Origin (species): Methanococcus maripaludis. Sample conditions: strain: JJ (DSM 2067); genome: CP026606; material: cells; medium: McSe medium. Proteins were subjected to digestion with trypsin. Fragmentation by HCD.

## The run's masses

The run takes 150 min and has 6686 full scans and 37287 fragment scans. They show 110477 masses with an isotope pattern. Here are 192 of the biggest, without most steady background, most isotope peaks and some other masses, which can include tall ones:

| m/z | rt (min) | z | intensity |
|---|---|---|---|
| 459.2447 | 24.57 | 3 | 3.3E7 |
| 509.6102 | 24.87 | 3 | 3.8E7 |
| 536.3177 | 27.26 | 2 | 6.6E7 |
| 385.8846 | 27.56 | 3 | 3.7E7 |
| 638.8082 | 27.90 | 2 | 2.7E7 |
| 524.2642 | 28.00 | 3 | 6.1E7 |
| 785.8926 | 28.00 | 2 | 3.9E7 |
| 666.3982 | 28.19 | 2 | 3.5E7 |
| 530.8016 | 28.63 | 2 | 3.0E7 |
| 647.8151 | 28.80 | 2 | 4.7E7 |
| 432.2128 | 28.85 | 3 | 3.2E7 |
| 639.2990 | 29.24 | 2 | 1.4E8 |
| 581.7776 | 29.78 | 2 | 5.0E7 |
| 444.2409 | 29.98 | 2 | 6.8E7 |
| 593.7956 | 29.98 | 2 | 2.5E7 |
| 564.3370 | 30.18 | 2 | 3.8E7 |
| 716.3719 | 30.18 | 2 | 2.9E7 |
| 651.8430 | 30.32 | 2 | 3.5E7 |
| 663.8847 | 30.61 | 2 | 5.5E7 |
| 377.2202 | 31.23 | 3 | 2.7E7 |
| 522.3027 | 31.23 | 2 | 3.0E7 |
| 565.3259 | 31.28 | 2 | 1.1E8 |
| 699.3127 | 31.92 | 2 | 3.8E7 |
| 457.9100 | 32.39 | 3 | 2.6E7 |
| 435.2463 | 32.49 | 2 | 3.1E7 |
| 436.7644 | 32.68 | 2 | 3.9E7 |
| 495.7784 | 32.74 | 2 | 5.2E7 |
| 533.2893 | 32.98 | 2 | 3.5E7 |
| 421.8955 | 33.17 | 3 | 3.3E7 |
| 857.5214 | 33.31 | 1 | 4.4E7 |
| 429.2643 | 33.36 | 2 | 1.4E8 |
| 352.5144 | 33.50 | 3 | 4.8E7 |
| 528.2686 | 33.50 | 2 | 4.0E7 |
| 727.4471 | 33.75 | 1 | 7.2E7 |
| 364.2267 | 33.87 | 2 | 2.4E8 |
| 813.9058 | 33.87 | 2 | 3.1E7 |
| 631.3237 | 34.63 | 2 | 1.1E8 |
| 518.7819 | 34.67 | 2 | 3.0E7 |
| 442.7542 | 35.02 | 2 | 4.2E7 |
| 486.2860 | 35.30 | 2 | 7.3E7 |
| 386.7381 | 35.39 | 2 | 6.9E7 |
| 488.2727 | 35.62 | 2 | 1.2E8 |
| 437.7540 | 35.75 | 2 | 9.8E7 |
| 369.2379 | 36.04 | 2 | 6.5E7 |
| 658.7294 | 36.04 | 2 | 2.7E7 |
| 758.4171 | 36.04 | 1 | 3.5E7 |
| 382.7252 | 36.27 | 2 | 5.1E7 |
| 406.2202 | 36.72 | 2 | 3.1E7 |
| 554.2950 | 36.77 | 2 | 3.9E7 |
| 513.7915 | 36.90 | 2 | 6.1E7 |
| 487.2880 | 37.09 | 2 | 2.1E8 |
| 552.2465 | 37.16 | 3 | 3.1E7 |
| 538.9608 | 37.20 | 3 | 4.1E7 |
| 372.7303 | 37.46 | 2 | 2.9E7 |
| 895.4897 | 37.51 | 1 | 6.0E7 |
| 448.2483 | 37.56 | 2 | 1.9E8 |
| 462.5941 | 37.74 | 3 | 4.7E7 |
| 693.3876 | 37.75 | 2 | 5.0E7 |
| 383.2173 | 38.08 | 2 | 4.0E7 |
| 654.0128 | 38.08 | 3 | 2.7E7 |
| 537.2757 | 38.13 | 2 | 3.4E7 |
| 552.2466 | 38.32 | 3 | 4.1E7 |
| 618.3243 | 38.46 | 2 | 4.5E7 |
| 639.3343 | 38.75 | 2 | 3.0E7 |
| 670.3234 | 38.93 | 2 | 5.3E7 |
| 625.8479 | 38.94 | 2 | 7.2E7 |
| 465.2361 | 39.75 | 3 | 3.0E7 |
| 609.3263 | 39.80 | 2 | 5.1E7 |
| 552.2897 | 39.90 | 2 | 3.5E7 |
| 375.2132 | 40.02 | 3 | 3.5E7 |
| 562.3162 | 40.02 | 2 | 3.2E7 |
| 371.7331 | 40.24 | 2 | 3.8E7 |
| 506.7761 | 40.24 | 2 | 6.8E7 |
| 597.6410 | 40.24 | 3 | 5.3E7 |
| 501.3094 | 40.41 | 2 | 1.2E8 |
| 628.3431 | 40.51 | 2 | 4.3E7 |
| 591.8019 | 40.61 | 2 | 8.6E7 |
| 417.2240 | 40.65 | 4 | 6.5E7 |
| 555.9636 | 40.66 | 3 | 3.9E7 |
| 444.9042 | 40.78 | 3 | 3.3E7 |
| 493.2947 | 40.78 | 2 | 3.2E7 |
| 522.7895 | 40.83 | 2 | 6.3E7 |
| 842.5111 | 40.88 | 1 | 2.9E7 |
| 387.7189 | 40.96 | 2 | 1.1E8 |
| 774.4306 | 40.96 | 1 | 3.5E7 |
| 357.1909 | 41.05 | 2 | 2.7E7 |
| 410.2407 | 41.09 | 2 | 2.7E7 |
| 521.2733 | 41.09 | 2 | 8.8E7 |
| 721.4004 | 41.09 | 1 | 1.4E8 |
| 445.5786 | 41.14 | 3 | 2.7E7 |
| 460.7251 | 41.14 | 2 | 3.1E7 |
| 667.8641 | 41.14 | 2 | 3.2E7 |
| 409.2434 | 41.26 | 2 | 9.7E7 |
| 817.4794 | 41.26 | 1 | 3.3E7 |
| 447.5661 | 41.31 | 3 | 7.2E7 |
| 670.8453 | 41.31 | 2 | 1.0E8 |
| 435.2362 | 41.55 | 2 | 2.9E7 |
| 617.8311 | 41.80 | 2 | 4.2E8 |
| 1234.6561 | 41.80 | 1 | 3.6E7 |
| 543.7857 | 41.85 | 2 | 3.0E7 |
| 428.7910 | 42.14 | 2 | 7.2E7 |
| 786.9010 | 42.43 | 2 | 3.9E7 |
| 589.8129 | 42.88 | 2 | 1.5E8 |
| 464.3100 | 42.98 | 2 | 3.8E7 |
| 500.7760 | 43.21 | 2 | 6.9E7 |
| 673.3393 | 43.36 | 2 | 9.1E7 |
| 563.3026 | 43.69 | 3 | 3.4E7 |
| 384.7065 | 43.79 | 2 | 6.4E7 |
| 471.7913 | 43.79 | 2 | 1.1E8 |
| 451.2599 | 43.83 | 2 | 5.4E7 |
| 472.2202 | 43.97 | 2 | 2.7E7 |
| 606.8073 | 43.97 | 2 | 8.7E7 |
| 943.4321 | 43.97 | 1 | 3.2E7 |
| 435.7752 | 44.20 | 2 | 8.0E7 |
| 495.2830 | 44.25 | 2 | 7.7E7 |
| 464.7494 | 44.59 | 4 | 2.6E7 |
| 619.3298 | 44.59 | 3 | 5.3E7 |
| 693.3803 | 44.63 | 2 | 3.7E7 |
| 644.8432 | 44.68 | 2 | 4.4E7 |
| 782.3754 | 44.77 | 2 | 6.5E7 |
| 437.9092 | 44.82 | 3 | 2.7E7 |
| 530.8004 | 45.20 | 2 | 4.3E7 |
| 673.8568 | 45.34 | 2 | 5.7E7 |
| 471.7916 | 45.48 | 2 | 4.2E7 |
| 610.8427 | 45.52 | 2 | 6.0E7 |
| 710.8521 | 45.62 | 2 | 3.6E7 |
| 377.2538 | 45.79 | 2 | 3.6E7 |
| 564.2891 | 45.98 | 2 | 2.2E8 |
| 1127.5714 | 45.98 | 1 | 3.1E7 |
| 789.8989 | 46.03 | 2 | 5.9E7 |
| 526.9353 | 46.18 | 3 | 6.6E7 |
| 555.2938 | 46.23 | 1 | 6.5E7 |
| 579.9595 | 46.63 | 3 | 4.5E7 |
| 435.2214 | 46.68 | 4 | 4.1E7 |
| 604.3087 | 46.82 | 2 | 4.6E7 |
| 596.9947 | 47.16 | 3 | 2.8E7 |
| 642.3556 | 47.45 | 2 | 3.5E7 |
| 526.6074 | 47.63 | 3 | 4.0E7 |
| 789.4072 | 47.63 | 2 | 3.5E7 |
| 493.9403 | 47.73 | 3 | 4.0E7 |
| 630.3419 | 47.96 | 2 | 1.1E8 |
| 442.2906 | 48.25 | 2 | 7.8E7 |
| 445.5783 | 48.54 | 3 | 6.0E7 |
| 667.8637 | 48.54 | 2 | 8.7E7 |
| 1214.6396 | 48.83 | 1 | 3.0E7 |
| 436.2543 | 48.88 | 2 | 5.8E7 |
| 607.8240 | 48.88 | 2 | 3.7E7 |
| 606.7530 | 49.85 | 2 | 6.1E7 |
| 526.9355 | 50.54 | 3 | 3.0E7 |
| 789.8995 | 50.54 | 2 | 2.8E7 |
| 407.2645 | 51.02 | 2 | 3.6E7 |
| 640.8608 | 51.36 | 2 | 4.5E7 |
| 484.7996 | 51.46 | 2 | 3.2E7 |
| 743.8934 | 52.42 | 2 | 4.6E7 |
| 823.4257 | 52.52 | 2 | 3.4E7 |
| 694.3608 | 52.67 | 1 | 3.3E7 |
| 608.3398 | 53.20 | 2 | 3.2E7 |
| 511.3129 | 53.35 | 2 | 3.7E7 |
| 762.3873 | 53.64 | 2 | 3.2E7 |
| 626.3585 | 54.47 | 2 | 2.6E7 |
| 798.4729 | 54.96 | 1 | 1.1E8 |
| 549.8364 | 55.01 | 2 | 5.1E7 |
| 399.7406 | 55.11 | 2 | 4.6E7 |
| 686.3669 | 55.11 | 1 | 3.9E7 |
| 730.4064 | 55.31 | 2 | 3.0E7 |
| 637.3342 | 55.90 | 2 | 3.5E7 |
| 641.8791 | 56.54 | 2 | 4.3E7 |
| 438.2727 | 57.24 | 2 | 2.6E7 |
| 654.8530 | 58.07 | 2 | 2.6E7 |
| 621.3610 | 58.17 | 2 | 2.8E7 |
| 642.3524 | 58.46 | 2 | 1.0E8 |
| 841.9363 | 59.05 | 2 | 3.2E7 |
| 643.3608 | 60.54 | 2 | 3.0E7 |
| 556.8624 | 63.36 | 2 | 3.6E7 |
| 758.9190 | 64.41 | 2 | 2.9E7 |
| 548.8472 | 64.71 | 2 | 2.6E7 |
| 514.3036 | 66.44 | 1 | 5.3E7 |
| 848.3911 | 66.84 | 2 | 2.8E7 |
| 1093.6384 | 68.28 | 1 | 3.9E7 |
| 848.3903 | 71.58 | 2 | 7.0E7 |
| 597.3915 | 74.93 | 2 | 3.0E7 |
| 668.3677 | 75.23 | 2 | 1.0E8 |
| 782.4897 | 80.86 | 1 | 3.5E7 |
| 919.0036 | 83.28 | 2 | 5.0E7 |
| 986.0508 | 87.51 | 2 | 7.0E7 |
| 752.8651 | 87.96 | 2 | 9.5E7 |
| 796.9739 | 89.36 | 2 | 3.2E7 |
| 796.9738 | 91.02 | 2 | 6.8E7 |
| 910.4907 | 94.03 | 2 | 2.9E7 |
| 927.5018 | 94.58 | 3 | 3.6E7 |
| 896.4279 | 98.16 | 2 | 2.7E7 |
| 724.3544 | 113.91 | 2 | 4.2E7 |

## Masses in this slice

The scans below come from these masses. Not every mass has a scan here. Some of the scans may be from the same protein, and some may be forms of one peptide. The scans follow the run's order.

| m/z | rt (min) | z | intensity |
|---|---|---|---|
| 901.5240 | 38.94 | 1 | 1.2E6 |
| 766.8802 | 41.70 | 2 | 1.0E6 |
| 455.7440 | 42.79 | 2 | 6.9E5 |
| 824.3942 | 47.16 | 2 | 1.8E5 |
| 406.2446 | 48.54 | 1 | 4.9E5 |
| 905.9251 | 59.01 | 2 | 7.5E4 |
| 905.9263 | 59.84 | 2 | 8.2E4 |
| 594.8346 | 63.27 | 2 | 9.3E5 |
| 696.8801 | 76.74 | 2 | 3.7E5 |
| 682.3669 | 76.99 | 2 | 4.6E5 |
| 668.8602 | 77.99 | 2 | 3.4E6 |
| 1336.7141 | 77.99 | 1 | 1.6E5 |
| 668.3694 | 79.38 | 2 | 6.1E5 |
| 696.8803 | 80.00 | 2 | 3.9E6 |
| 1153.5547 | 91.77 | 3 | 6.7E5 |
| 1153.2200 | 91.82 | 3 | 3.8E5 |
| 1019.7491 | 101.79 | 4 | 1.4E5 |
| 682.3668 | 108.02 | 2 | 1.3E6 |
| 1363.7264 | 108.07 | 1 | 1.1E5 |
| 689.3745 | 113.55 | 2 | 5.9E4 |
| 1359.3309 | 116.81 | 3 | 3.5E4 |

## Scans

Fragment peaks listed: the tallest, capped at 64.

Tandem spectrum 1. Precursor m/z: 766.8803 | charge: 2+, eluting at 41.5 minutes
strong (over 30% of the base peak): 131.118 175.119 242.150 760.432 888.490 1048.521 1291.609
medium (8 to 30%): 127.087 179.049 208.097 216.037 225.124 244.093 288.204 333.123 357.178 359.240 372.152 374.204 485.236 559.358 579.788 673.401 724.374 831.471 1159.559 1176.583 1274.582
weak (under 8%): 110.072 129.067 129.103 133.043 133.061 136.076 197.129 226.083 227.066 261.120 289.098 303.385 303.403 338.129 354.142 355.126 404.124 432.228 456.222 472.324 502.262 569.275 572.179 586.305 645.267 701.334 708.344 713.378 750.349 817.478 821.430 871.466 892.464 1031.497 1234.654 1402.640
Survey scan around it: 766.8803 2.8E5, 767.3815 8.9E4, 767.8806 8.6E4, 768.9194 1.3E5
Marked peaks: int GA 129.07, immonium C(cam) 133.04, y1 175.12, b2-NH3 225.12, b2 242.15, int QD 244.09, y2 288.20, int QC[Carbamidomethyl] 289.10, b3 357.18, y3 359.24, int QDQ 372.15, int DQC[Carbamidomethyl] 404.12, y4 472.32, b4 485.24, y5 559.36, y11-H2O²⁺ 579.79, b5 645.27, y6 673.40, y13-H2O²⁺ 701.33, y7 760.43, y8 831.47, y9-NH3 871.47, y9 888.49, y10-NH3 1031.50, y10 1048.52, y11-NH3 1159.56, y11 1176.58, y12-NH3 1274.58, y12 1291.61, y13-NH3 1402.64
ID: LQDQC[Carbamidomethyl]GASNSLAIR - 99%
From: Methyl-coenzyme M reductase subunit alpha (mcrA, A0A7J9PKB0)

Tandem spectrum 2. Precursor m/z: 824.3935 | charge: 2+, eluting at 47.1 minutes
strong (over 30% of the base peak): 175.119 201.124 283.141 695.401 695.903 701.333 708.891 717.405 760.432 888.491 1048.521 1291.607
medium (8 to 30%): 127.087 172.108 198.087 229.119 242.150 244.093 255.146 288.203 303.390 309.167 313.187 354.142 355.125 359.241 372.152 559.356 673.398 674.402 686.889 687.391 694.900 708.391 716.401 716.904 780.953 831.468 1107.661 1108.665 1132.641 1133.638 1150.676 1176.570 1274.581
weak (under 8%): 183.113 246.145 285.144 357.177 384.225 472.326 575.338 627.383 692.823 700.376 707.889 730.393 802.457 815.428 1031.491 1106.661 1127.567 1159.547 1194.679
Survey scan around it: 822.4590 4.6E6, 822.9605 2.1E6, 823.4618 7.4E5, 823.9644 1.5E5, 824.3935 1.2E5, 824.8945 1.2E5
Compared with scan 1, this peptide measures about 115.03 Da heavier. Shared peaks include scan 1's y5, y6, y7, y8, y9, y10, y11 and y12. Shifted by that mass: scan 1's b2 to 357.18 (b3 here).
Marked peaks: y1 175.12, a2 201.12, b2 229.12, int LQ 242.15, int QD 244.09, y2 288.20, b3 357.18, y3 359.24, int QDQ 372.15, y4 472.33, y5 559.36, y6 673.40, y13-H2O²⁺ 701.33, y7 760.43, y8 831.47, y9 888.49, y10-NH3 1031.49, y10 1048.52, y11-NH3 1159.55, y11 1176.57, y12-NH3 1274.58, y12 1291.61
ID: DLQDQC[Carbamidomethyl]GASNSLAIR - 99%
From: Methyl-coenzyme M reductase subunit alpha (mcrA, A0A7J9PKB0)

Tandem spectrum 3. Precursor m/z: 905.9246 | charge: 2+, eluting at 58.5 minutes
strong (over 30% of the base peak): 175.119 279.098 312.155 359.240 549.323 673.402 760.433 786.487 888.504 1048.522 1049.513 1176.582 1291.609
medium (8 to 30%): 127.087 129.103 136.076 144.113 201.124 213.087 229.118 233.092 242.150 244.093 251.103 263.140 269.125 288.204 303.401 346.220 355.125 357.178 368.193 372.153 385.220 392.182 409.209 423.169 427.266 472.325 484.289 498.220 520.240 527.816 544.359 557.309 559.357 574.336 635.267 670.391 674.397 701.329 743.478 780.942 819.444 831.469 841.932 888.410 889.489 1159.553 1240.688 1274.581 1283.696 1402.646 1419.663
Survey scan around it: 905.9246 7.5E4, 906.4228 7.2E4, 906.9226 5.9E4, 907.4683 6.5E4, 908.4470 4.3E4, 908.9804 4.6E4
Against scan 2, this peptide measures about 163.06 Da heavier. The peaks in common include scan 2's y4, y5, y6, y7, y8, y10, y11 and y12. Moved by the same mass: scan 2's b2 to 392.18 (b3 here), b3 to 520.24 (b4 here).
Marked peaks: immonium Y 136.08, y1 175.12, int SL 201.12, int DL 229.12, int LQ 242.15, int QD 244.09, a2 251.10, b2 279.10, y2 288.20, int DLQ 357.18, y3 359.24, int QDQ 372.15, b3 392.18, y4 472.33, b4 520.24, y5 559.36, b5 635.27, y6 673.40, y13-H2O²⁺ 701.33, y7 760.43, y8 831.47, y10 1048.52, y11-NH3 1159.55, y11 1176.58, y12-NH3 1274.58, y12 1291.61, y13-NH3 1402.65, y13 1419.66
ID: YDLQDQC[Carbamidomethyl]GASNSLAIR - 99%
From: Methyl-coenzyme M reductase subunit alpha (mcrA, A0A7J9PKB0)

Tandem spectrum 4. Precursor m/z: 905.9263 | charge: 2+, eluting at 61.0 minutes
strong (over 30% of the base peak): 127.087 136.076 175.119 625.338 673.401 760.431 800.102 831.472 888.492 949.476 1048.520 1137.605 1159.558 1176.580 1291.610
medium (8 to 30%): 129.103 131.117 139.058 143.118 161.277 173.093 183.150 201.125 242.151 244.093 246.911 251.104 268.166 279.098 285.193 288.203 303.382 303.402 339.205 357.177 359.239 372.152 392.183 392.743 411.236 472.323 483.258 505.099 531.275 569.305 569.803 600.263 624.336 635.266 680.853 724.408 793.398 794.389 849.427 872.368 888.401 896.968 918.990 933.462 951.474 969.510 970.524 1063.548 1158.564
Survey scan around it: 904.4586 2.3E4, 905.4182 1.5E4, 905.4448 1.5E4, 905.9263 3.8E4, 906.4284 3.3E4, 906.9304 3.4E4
The same precursor as scan 3, but 2 min later. Shared peaks include scan 3's y3, y4, y6, y7, y8, y10, y11 and y12.
Marked peaks: immonium Y 136.08, y1 175.12, int SL 201.13, int LQ 242.15, int QD 244.09, a2 251.10, b2 279.10, y2 288.20, int DLQ 357.18, y3 359.24, int QDQ 372.15, b3 392.18, y4 472.32, b5 635.27, y6 673.40, y7 760.43, y8 831.47, y9 888.49, y10 1048.52, y11-H2O 1158.56, y11-NH3 1159.56, y11 1176.58, y12 1291.61
ID: YDLQDQC[Carbamidomethyl]GASNSLAIR - 99%
From: Methyl-coenzyme M reductase subunit alpha (mcrA, A0A7J9PKB0)

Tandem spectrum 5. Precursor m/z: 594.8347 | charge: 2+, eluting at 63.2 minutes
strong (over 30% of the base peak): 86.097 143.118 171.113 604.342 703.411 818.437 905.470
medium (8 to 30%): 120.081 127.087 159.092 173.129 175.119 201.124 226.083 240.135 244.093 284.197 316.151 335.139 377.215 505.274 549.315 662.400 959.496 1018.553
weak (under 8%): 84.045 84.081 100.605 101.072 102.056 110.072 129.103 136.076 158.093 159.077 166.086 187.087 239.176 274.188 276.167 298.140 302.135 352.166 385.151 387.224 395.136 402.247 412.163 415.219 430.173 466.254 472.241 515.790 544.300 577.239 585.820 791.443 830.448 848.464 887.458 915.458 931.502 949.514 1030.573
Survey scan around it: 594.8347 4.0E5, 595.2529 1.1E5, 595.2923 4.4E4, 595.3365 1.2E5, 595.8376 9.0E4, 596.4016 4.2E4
Marked peaks: immonium Q-NH3 84.05, immonium L/I 86.10, immonium Q 101.07, a2 143.12, y1-NH3 158.09, b2 171.11, int LS-CO 173.13, y1 175.12, int LS 201.12, y2 276.17, b3 284.20, int LSD-H2O 298.14, int SDV 302.14, int LSD 316.15, y3 377.22, int LSDV 415.22, y4 505.27, y5 604.34, y6 703.41, y7 818.44, y8-H2O 887.46, y8 905.47, y9 1018.55
ID: GILSDVVQTTR - 99%
From: Methyl-coenzyme M reductase subunit alpha (mcrA, A0A7J9PKB0)

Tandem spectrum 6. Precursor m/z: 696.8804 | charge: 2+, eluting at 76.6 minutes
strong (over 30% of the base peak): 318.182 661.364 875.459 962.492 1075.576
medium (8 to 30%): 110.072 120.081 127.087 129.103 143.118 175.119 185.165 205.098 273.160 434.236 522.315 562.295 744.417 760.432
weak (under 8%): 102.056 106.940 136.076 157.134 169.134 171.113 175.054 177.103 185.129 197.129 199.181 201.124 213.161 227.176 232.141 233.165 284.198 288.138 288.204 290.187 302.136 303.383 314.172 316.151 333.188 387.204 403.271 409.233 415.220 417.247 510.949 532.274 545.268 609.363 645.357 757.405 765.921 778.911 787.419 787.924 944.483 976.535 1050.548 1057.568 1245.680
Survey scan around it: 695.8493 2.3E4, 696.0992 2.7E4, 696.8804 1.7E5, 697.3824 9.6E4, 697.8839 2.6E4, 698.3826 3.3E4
Marked peaks: -
ID: no peptide assigned

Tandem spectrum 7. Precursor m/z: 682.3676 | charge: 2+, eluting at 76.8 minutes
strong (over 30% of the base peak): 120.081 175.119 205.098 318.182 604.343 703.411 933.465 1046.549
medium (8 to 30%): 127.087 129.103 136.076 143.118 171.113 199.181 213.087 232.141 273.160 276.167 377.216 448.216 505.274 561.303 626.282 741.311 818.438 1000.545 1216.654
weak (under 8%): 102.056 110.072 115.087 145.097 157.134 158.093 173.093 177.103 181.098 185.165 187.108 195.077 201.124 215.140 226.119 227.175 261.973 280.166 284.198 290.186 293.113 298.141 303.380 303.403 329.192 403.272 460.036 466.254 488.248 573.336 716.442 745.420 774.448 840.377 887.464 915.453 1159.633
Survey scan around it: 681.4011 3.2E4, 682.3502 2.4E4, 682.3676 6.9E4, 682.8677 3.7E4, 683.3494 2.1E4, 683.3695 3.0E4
Against scan 5, this peptide measures about 175.07 Da heavier. Recurring here: that scan's y1, y2, y3, y4, y5, y6 and y7.
Marked peaks: immonium F 120.08, int GI-CO 143.12, y1-NH3 158.09, int GI 171.11, y1 175.12, a2 177.10, int IL-CO 199.18, b2 205.10, int IL 227.18, y2 276.17, int GIL 284.20, a3 290.19, b3 318.18, y3 377.22, y4-NH3 488.25, y4 505.27, y5 604.34, y6 703.41, y7 818.44, y8-H2O 915.45, y8 933.47, y9 1046.55, y10 1159.63, y11 1216.65
ID: FGILS[Formyl]DVVQTTR - 90%
From: Methyl-coenzyme M reductase subunit alpha (mcrA, A0A7J9PKB0)

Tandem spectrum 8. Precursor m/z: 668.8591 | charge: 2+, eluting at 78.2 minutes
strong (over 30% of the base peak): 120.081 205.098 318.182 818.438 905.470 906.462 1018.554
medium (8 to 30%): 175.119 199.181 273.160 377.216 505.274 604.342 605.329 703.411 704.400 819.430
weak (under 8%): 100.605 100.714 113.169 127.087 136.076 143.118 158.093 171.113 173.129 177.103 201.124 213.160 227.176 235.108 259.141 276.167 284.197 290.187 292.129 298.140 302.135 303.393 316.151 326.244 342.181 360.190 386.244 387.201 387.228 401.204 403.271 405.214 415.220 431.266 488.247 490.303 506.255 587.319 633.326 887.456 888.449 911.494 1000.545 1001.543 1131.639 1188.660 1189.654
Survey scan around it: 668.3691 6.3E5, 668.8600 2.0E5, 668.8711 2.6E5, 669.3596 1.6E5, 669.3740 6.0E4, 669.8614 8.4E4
Marked peaks: immonium F 120.08, int GI-CO 143.12, y1-NH3 158.09, int GI 171.11, int LS-CO 173.13, y1 175.12, a2 177.10, int IL-CO 199.18, int LS 201.12, b2 205.10, int IL 227.18, y2-NH3 259.14, y2 276.17, int GIL 284.20, a3 290.19, int LSD-H2O 298.14, int SDV 302.14, int LSD 316.15, b3 318.18, y3-NH3 360.19, y3 377.22, int SDVV 401.20, a4 403.27, int LSDV 415.22, b4 431.27, y4-NH3 488.25, y4 505.27, y5-NH3 587.32, y5 604.34, a6 605.33, b6 633.33, y6 703.41, y7 818.44, y8-H2O 887.46, y8-NH3 888.45, y8 905.47, y9-H2O 1000.55, y9-H2O 13C 1001.54, y9 1018.55, y10 1131.64, y11 1188.66, y11 13C 1189.65
ID: FGILSDVVQTTR as its M+1 isotope - 90%
From: Methyl-coenzyme M reductase subunit alpha (mcrA, A0A7J9PKB0)

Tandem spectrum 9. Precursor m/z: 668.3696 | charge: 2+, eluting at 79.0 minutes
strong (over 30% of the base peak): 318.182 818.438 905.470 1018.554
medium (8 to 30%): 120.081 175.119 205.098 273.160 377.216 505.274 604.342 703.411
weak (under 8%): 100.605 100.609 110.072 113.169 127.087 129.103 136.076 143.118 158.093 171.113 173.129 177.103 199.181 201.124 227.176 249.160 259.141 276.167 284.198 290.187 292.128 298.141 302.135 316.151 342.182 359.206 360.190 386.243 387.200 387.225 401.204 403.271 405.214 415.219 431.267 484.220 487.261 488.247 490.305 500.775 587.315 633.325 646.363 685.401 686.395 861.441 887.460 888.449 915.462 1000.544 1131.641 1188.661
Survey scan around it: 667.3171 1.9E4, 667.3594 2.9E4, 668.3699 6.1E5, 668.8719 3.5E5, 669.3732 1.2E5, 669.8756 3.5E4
Against scan 7, this peptide measures about 28.00 Da lighter. The peaks in common include that scan's b3, y1, y2, y3, y4, y5, y6 and y7. Shifted by that mass: that scan's y8 to 905.47, y9 to 1018.55, y10 to 1131.64, y11 to 1188.66.
Marked peaks: immonium F 120.08, int GI-CO 143.12, y1-NH3 158.09, int GI 171.11, int LS-CO 173.13, y1 175.12, a2 177.10, int IL-CO 199.18, int LS 201.12, b2 205.10, int IL 227.18, y2-NH3 259.14, y2 276.17, int GIL 284.20, a3 290.19, int LSD-H2O 298.14, int SDV 302.14, int LSD 316.15, b3 318.18, y3-H2O 359.21, y3-NH3 360.19, y3 377.22, int SDVV 401.20, a4 403.27, int LSDV 415.22, b4 431.27, y4-H2O 487.26, y4-NH3 488.25, y9-H2O²⁺ 500.78, y4 505.27, y5-NH3 587.32, y5 604.34, b6 633.33, y6-H2O 685.40, y6 703.41, y7 818.44, y8-H2O 887.46, y8-NH3 888.45, y8 905.47, y9-H2O 1000.54, y9 1018.55, y10 1131.64, y11 1188.66
ID: FGILSDVVQTTR - 99%
From: Methyl-coenzyme M reductase subunit alpha (mcrA, A0A7J9PKB0)

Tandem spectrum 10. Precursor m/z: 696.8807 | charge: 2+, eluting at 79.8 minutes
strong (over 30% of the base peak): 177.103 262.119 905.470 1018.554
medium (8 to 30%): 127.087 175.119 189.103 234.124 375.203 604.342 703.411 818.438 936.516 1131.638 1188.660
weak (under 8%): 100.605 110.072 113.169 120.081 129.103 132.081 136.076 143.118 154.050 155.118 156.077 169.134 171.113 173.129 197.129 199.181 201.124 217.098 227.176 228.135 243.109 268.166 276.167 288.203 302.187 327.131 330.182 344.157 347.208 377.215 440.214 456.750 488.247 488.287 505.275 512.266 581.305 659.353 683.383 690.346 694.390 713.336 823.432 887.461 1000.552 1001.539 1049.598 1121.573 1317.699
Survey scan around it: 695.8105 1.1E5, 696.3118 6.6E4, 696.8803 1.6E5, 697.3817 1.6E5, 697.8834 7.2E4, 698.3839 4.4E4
Relative to scan 9, the neutral mass is about 57.02 Da heavier. The peaks in common include that scan's y4, y5, y6, y7, y8, y9, y10 and y11. Moved by the same mass: that scan's b2 to 262.12, b3 to 375.20, b4 to 488.29, b6 to 690.35.
Marked peaks: immonium F 120.08, int GI-CO 143.12, int GI 171.11, int LS-CO 173.13, y1 175.12, a1 177.10, int IL-CO 199.18, int LS 201.12, int IL 227.18, int VQ 228.14, a2 234.12, b2 262.12, y2 276.17, a3 347.21, b3 375.20, y3 377.22, y4-NH3 488.25, b4 488.29, y4 505.28, y5 604.34, b6 690.35, y6 703.41, y7 818.44, y8-H2O 887.46, y8 905.47, y9-H2O 1000.55, y9 1018.55, y10 1131.64, y11 1188.66
ID: [Carbamidomethyl]-FGILSDVVQTTR - 85%
From: Methyl-coenzyme M reductase subunit alpha (mcrA, A0A7J9PKB0)

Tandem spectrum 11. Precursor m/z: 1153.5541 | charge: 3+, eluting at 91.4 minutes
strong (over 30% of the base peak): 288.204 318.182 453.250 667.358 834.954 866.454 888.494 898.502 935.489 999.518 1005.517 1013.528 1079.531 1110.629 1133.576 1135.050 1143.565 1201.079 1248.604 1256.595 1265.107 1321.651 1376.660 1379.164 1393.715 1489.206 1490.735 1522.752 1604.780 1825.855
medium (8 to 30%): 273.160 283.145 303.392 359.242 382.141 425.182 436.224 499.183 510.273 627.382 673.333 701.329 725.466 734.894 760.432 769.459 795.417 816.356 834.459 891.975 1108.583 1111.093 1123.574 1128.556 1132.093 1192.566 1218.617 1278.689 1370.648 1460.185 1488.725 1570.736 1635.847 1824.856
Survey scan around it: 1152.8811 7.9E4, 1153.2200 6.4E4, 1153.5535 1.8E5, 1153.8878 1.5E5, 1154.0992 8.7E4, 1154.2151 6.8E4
Marked peaks: y2 288.20, b3 318.18, int GFYG 425.18, int YGYD 499.18, y5 627.38, a6 673.33, b6 701.33, y13²⁺ 734.89, y7 769.46, b7 816.36, y15²⁺ 834.95, y16²⁺ 891.98, y8 898.50, y17²⁺ 935.49, y19²⁺ 999.52, y9 1013.53, y20²⁺ 1079.53, y10 1128.56, y21-NH3²⁺ 1135.05, y21²⁺ 1143.57, y22-NH3²⁺ 1192.57, y22²⁺ 1201.08, y23-NH3²⁺ 1256.60, y23²⁺ 1265.11, y24²⁺ 1321.65, y25-NH3²⁺ 1370.65, y25²⁺ 1379.16, y27²⁺ 1489.21, y28²⁺ 1570.74
ID: LGFYGYDLQDQC[Carbamidomethyl]GASNSLAIRN[Deamidated]DEAAPLELR as its M+1 isotope - 90%
From: Methyl-coenzyme M reductase subunit alpha (mcrA, A0A7J9PKB0)

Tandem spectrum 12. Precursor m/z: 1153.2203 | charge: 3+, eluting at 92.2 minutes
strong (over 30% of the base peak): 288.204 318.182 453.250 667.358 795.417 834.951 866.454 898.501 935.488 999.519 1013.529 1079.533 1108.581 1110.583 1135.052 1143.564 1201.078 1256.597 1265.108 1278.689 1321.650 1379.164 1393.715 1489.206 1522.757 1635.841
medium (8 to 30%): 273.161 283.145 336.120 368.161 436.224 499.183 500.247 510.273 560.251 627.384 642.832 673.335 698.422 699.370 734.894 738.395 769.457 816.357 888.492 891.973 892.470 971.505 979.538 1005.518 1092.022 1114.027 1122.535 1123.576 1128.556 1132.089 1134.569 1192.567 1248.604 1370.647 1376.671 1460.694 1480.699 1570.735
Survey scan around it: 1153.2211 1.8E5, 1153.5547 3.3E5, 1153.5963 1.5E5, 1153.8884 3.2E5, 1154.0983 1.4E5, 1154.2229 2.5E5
Marked peaks: y2 288.20, b3 318.18, int GYD 336.12, int GFY 368.16, int YGYD 499.18, int IRN[Deamidated]D 500.25, y5 627.38, y11²⁺ 642.83, y6 698.42, y12²⁺ 699.37, y13²⁺ 734.89, y7 769.46, b7 816.36, y15²⁺ 834.95, y16²⁺ 891.97, y16²⁺ 13C 892.47, y8 898.50, y17²⁺ 935.49, y19²⁺ 999.52, y9 1013.53, y20²⁺ 1079.53, y10 1128.56, y21-H2O²⁺ 1134.57, y21-NH3²⁺ 1135.05, y21²⁺ 1143.56, y22-NH3²⁺ 1192.57, y22²⁺ 1201.08, y23-NH3²⁺ 1256.60, y23²⁺ 1265.11, y24²⁺ 1321.65, y25-NH3²⁺ 1370.65, y25²⁺ 1379.16, y26²⁺ 1460.69, y27-NH3²⁺ 1480.70, y27²⁺ 1489.21, y28²⁺ 1570.74
ID: LGFYGYDLQDQC[Carbamidomethyl]GASNSLAIRN[Deamidated]DEAAPLELR - 99%
From: Methyl-coenzyme M reductase subunit alpha (mcrA, A0A7J9PKB0)

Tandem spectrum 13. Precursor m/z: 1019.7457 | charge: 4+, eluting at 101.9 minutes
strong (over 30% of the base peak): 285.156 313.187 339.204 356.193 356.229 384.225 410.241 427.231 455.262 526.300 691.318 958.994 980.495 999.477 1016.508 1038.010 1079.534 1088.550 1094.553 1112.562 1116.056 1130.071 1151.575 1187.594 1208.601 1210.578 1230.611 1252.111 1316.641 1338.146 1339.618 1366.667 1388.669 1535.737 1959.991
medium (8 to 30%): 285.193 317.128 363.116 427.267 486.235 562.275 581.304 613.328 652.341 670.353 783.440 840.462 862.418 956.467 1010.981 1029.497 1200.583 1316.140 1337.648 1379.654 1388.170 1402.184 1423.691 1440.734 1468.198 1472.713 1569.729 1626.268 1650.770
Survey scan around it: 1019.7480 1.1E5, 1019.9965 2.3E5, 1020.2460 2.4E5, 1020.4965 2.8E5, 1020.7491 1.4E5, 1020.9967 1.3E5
Marked peaks: -
ID: unidentified

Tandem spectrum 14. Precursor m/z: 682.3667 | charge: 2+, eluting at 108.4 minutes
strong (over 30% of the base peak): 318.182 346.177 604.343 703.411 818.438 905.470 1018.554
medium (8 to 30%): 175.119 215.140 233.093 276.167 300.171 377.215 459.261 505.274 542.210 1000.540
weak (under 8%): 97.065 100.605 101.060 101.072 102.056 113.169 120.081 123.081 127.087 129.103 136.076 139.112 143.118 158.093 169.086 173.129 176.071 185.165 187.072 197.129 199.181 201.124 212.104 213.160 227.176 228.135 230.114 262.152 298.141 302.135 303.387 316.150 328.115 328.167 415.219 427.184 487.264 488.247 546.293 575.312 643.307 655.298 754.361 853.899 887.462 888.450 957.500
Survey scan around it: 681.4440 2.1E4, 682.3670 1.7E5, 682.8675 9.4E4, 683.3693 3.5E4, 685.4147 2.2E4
The same precursor as scan 7, but 32 min later. A modification may sit on another residue here, which would move the fragments between the two sites. Recurring here: that scan's y1, y2, y3, y4, y5, y6 and y7.
Marked peaks: immonium Q 101.07, immonium F 120.08, y1-NH3 158.09, int LS-CO 173.13, y1 175.12, b1 176.07, int IL-CO 199.18, int LS 201.12, int QT-H2O 212.10, int IL 227.18, int VQ 228.14, int QT 230.11, b2 233.09, y2 276.17, int LSD-H2O 298.14, int SDV 302.14, int LSD 316.15, a3 318.18, b3-H2O 328.17, b3 346.18, y3 377.22, int LSDV 415.22, b4 459.26, y4-H2O 487.26, y4-NH3 488.25, y4 505.27, b5 546.29, y5 604.34, b6-H2O 643.31, y6 703.41, y7 818.44, y8-H2O 887.46, y8-NH3 888.45, y8 905.47, y9-H2O 1000.54, y9 1018.55
ID: [Formyl]-FGILSDVVQTTR - 90%
From: Methyl-coenzyme M reductase subunit alpha (mcrA, A0A7J9PKB0)

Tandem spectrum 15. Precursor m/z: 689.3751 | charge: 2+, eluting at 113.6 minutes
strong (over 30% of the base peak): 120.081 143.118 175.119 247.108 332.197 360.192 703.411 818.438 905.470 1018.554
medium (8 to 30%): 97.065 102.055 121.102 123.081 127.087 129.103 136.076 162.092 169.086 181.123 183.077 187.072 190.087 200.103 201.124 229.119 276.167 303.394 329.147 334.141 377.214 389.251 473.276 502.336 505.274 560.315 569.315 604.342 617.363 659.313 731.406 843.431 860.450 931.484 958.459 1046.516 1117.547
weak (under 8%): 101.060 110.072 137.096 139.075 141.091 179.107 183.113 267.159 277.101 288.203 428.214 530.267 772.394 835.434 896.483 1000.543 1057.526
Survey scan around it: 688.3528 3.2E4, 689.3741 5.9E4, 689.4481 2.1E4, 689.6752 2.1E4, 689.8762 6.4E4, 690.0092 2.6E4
Compared with scan 10, the neutral mass is about 15.01 Da lighter. The peaks in common include scan 10's y2, y3, y4, y5, y6, y7, y8 and y9. Moved by the same mass: scan 10's b2 to 247.11, b3 to 360.19, b4 to 473.28.
Marked peaks: immonium F 120.08, a1 162.09, y1 175.12, int LS-H2O 183.11, b1 190.09, int LS 201.12, b2 247.11, y2 276.17, a3 332.20, b3 360.19, y3 377.21, b4 473.28, y4 505.27, y5 604.34, y6 703.41, y7 818.44, y8 905.47, y9-H2O 1000.54, y9 1018.55
ID: [Acetyl]-FGILSDVVQTTR - 90%
From: Methyl-coenzyme M reductase subunit alpha (mcrA, A0A7J9PKB0)

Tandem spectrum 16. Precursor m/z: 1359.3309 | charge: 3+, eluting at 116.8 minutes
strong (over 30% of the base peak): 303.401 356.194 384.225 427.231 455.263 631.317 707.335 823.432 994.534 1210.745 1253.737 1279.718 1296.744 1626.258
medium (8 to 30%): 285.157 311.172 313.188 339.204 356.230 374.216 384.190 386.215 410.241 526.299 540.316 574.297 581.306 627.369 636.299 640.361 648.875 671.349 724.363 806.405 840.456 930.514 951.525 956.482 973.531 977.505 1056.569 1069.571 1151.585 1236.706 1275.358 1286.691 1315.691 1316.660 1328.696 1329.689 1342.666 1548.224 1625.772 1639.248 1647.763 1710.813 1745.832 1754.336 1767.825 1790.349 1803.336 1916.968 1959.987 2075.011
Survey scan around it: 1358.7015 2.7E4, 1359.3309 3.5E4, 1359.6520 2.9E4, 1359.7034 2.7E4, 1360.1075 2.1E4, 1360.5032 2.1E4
Marked peaks: b4 313.19, a5 356.23, b5 384.23, b6 455.26, b7 526.30, b11 840.46, y7 956.48, y8 1069.57, y15 1916.97
ID: AAVAAAASGIGVC[Carbamidomethyl]M[Oxidation]ATGNS[Formyl]NAGVNGWYLSQILHKEYHSR - 15%; alternatively AAVAAAASGIGVC[Carbamidomethyl]M[Oxidation]AT[Formyl]GNSNAGVNGWYLSQILHKEYHSR - 15%; alternatively AAVAAAASGIGVC[Carbamidomethyl]M[Oxidation]ATGNSNAGVNGWYLS[Formyl]QILHKEYHSR - 5%
From: Methyl-coenzyme M reductase subunit alpha (mcrA, A0A7J9PKB0), if the peptide is right

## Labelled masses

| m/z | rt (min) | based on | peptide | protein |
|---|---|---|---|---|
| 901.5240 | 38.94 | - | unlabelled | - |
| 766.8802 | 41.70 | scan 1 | LQDQC[Carbamidomethyl]GASNSLAIR | mcrA |
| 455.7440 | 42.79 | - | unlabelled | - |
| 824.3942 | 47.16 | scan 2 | DLQDQC[Carbamidomethyl]GASNSLAIR | mcrA |
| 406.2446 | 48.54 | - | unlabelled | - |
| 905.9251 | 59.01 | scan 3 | YDLQDQC[Carbamidomethyl]GASNSLAIR | mcrA |
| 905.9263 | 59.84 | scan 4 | YDLQDQC[Carbamidomethyl]GASNSLAIR | mcrA |
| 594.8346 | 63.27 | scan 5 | GILSDVVQTTR | mcrA |
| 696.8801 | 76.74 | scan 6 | unlabelled | - |
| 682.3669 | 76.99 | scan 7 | FGILS[Formyl]DVVQTTR | mcrA |
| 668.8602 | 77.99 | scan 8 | FGILSDVVQTTR as its M+1 isotope | mcrA |
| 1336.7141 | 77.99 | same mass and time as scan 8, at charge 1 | FGILSDVVQTTR as its M+1 isotope | mcrA |
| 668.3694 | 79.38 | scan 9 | FGILSDVVQTTR | mcrA |
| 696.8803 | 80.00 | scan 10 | [Carbamidomethyl]-FGILSDVVQTTR | mcrA |
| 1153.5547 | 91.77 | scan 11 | LGFYGYDLQDQC[Carbamidomethyl]GASNSLAIRN[Deamidated]DEAAPLELR as its M+1 isotope | mcrA |
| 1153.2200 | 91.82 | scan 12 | LGFYGYDLQDQC[Carbamidomethyl]GASNSLAIRN[Deamidated]DEAAPLELR | mcrA |
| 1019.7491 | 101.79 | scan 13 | unlabelled | - |
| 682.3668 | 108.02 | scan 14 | [Formyl]-FGILSDVVQTTR | mcrA |
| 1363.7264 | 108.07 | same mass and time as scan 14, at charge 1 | [Formyl]-FGILSDVVQTTR | mcrA |
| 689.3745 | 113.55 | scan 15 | [Acetyl]-FGILSDVVQTTR | mcrA |
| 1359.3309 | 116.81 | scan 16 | AAVAAAASGIGVC[Carbamidomethyl]M[Oxidation]ATGNS[Formyl]NAGVNGWYLSQILHKEYHSR (only a guess) | mcrA, if the peptide is right |

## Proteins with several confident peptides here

- Scans 1, 2, 3, 4, 5, 7, 8, 9, 10, 11, 12, 14 and 15: 6 peptides of Methyl-coenzyme M reductase subunit alpha (mcrA, A0A7J9PKB0). These scans cover residues 287-298 and 444-474 of its 553 residues. Scan 16 may belong here too.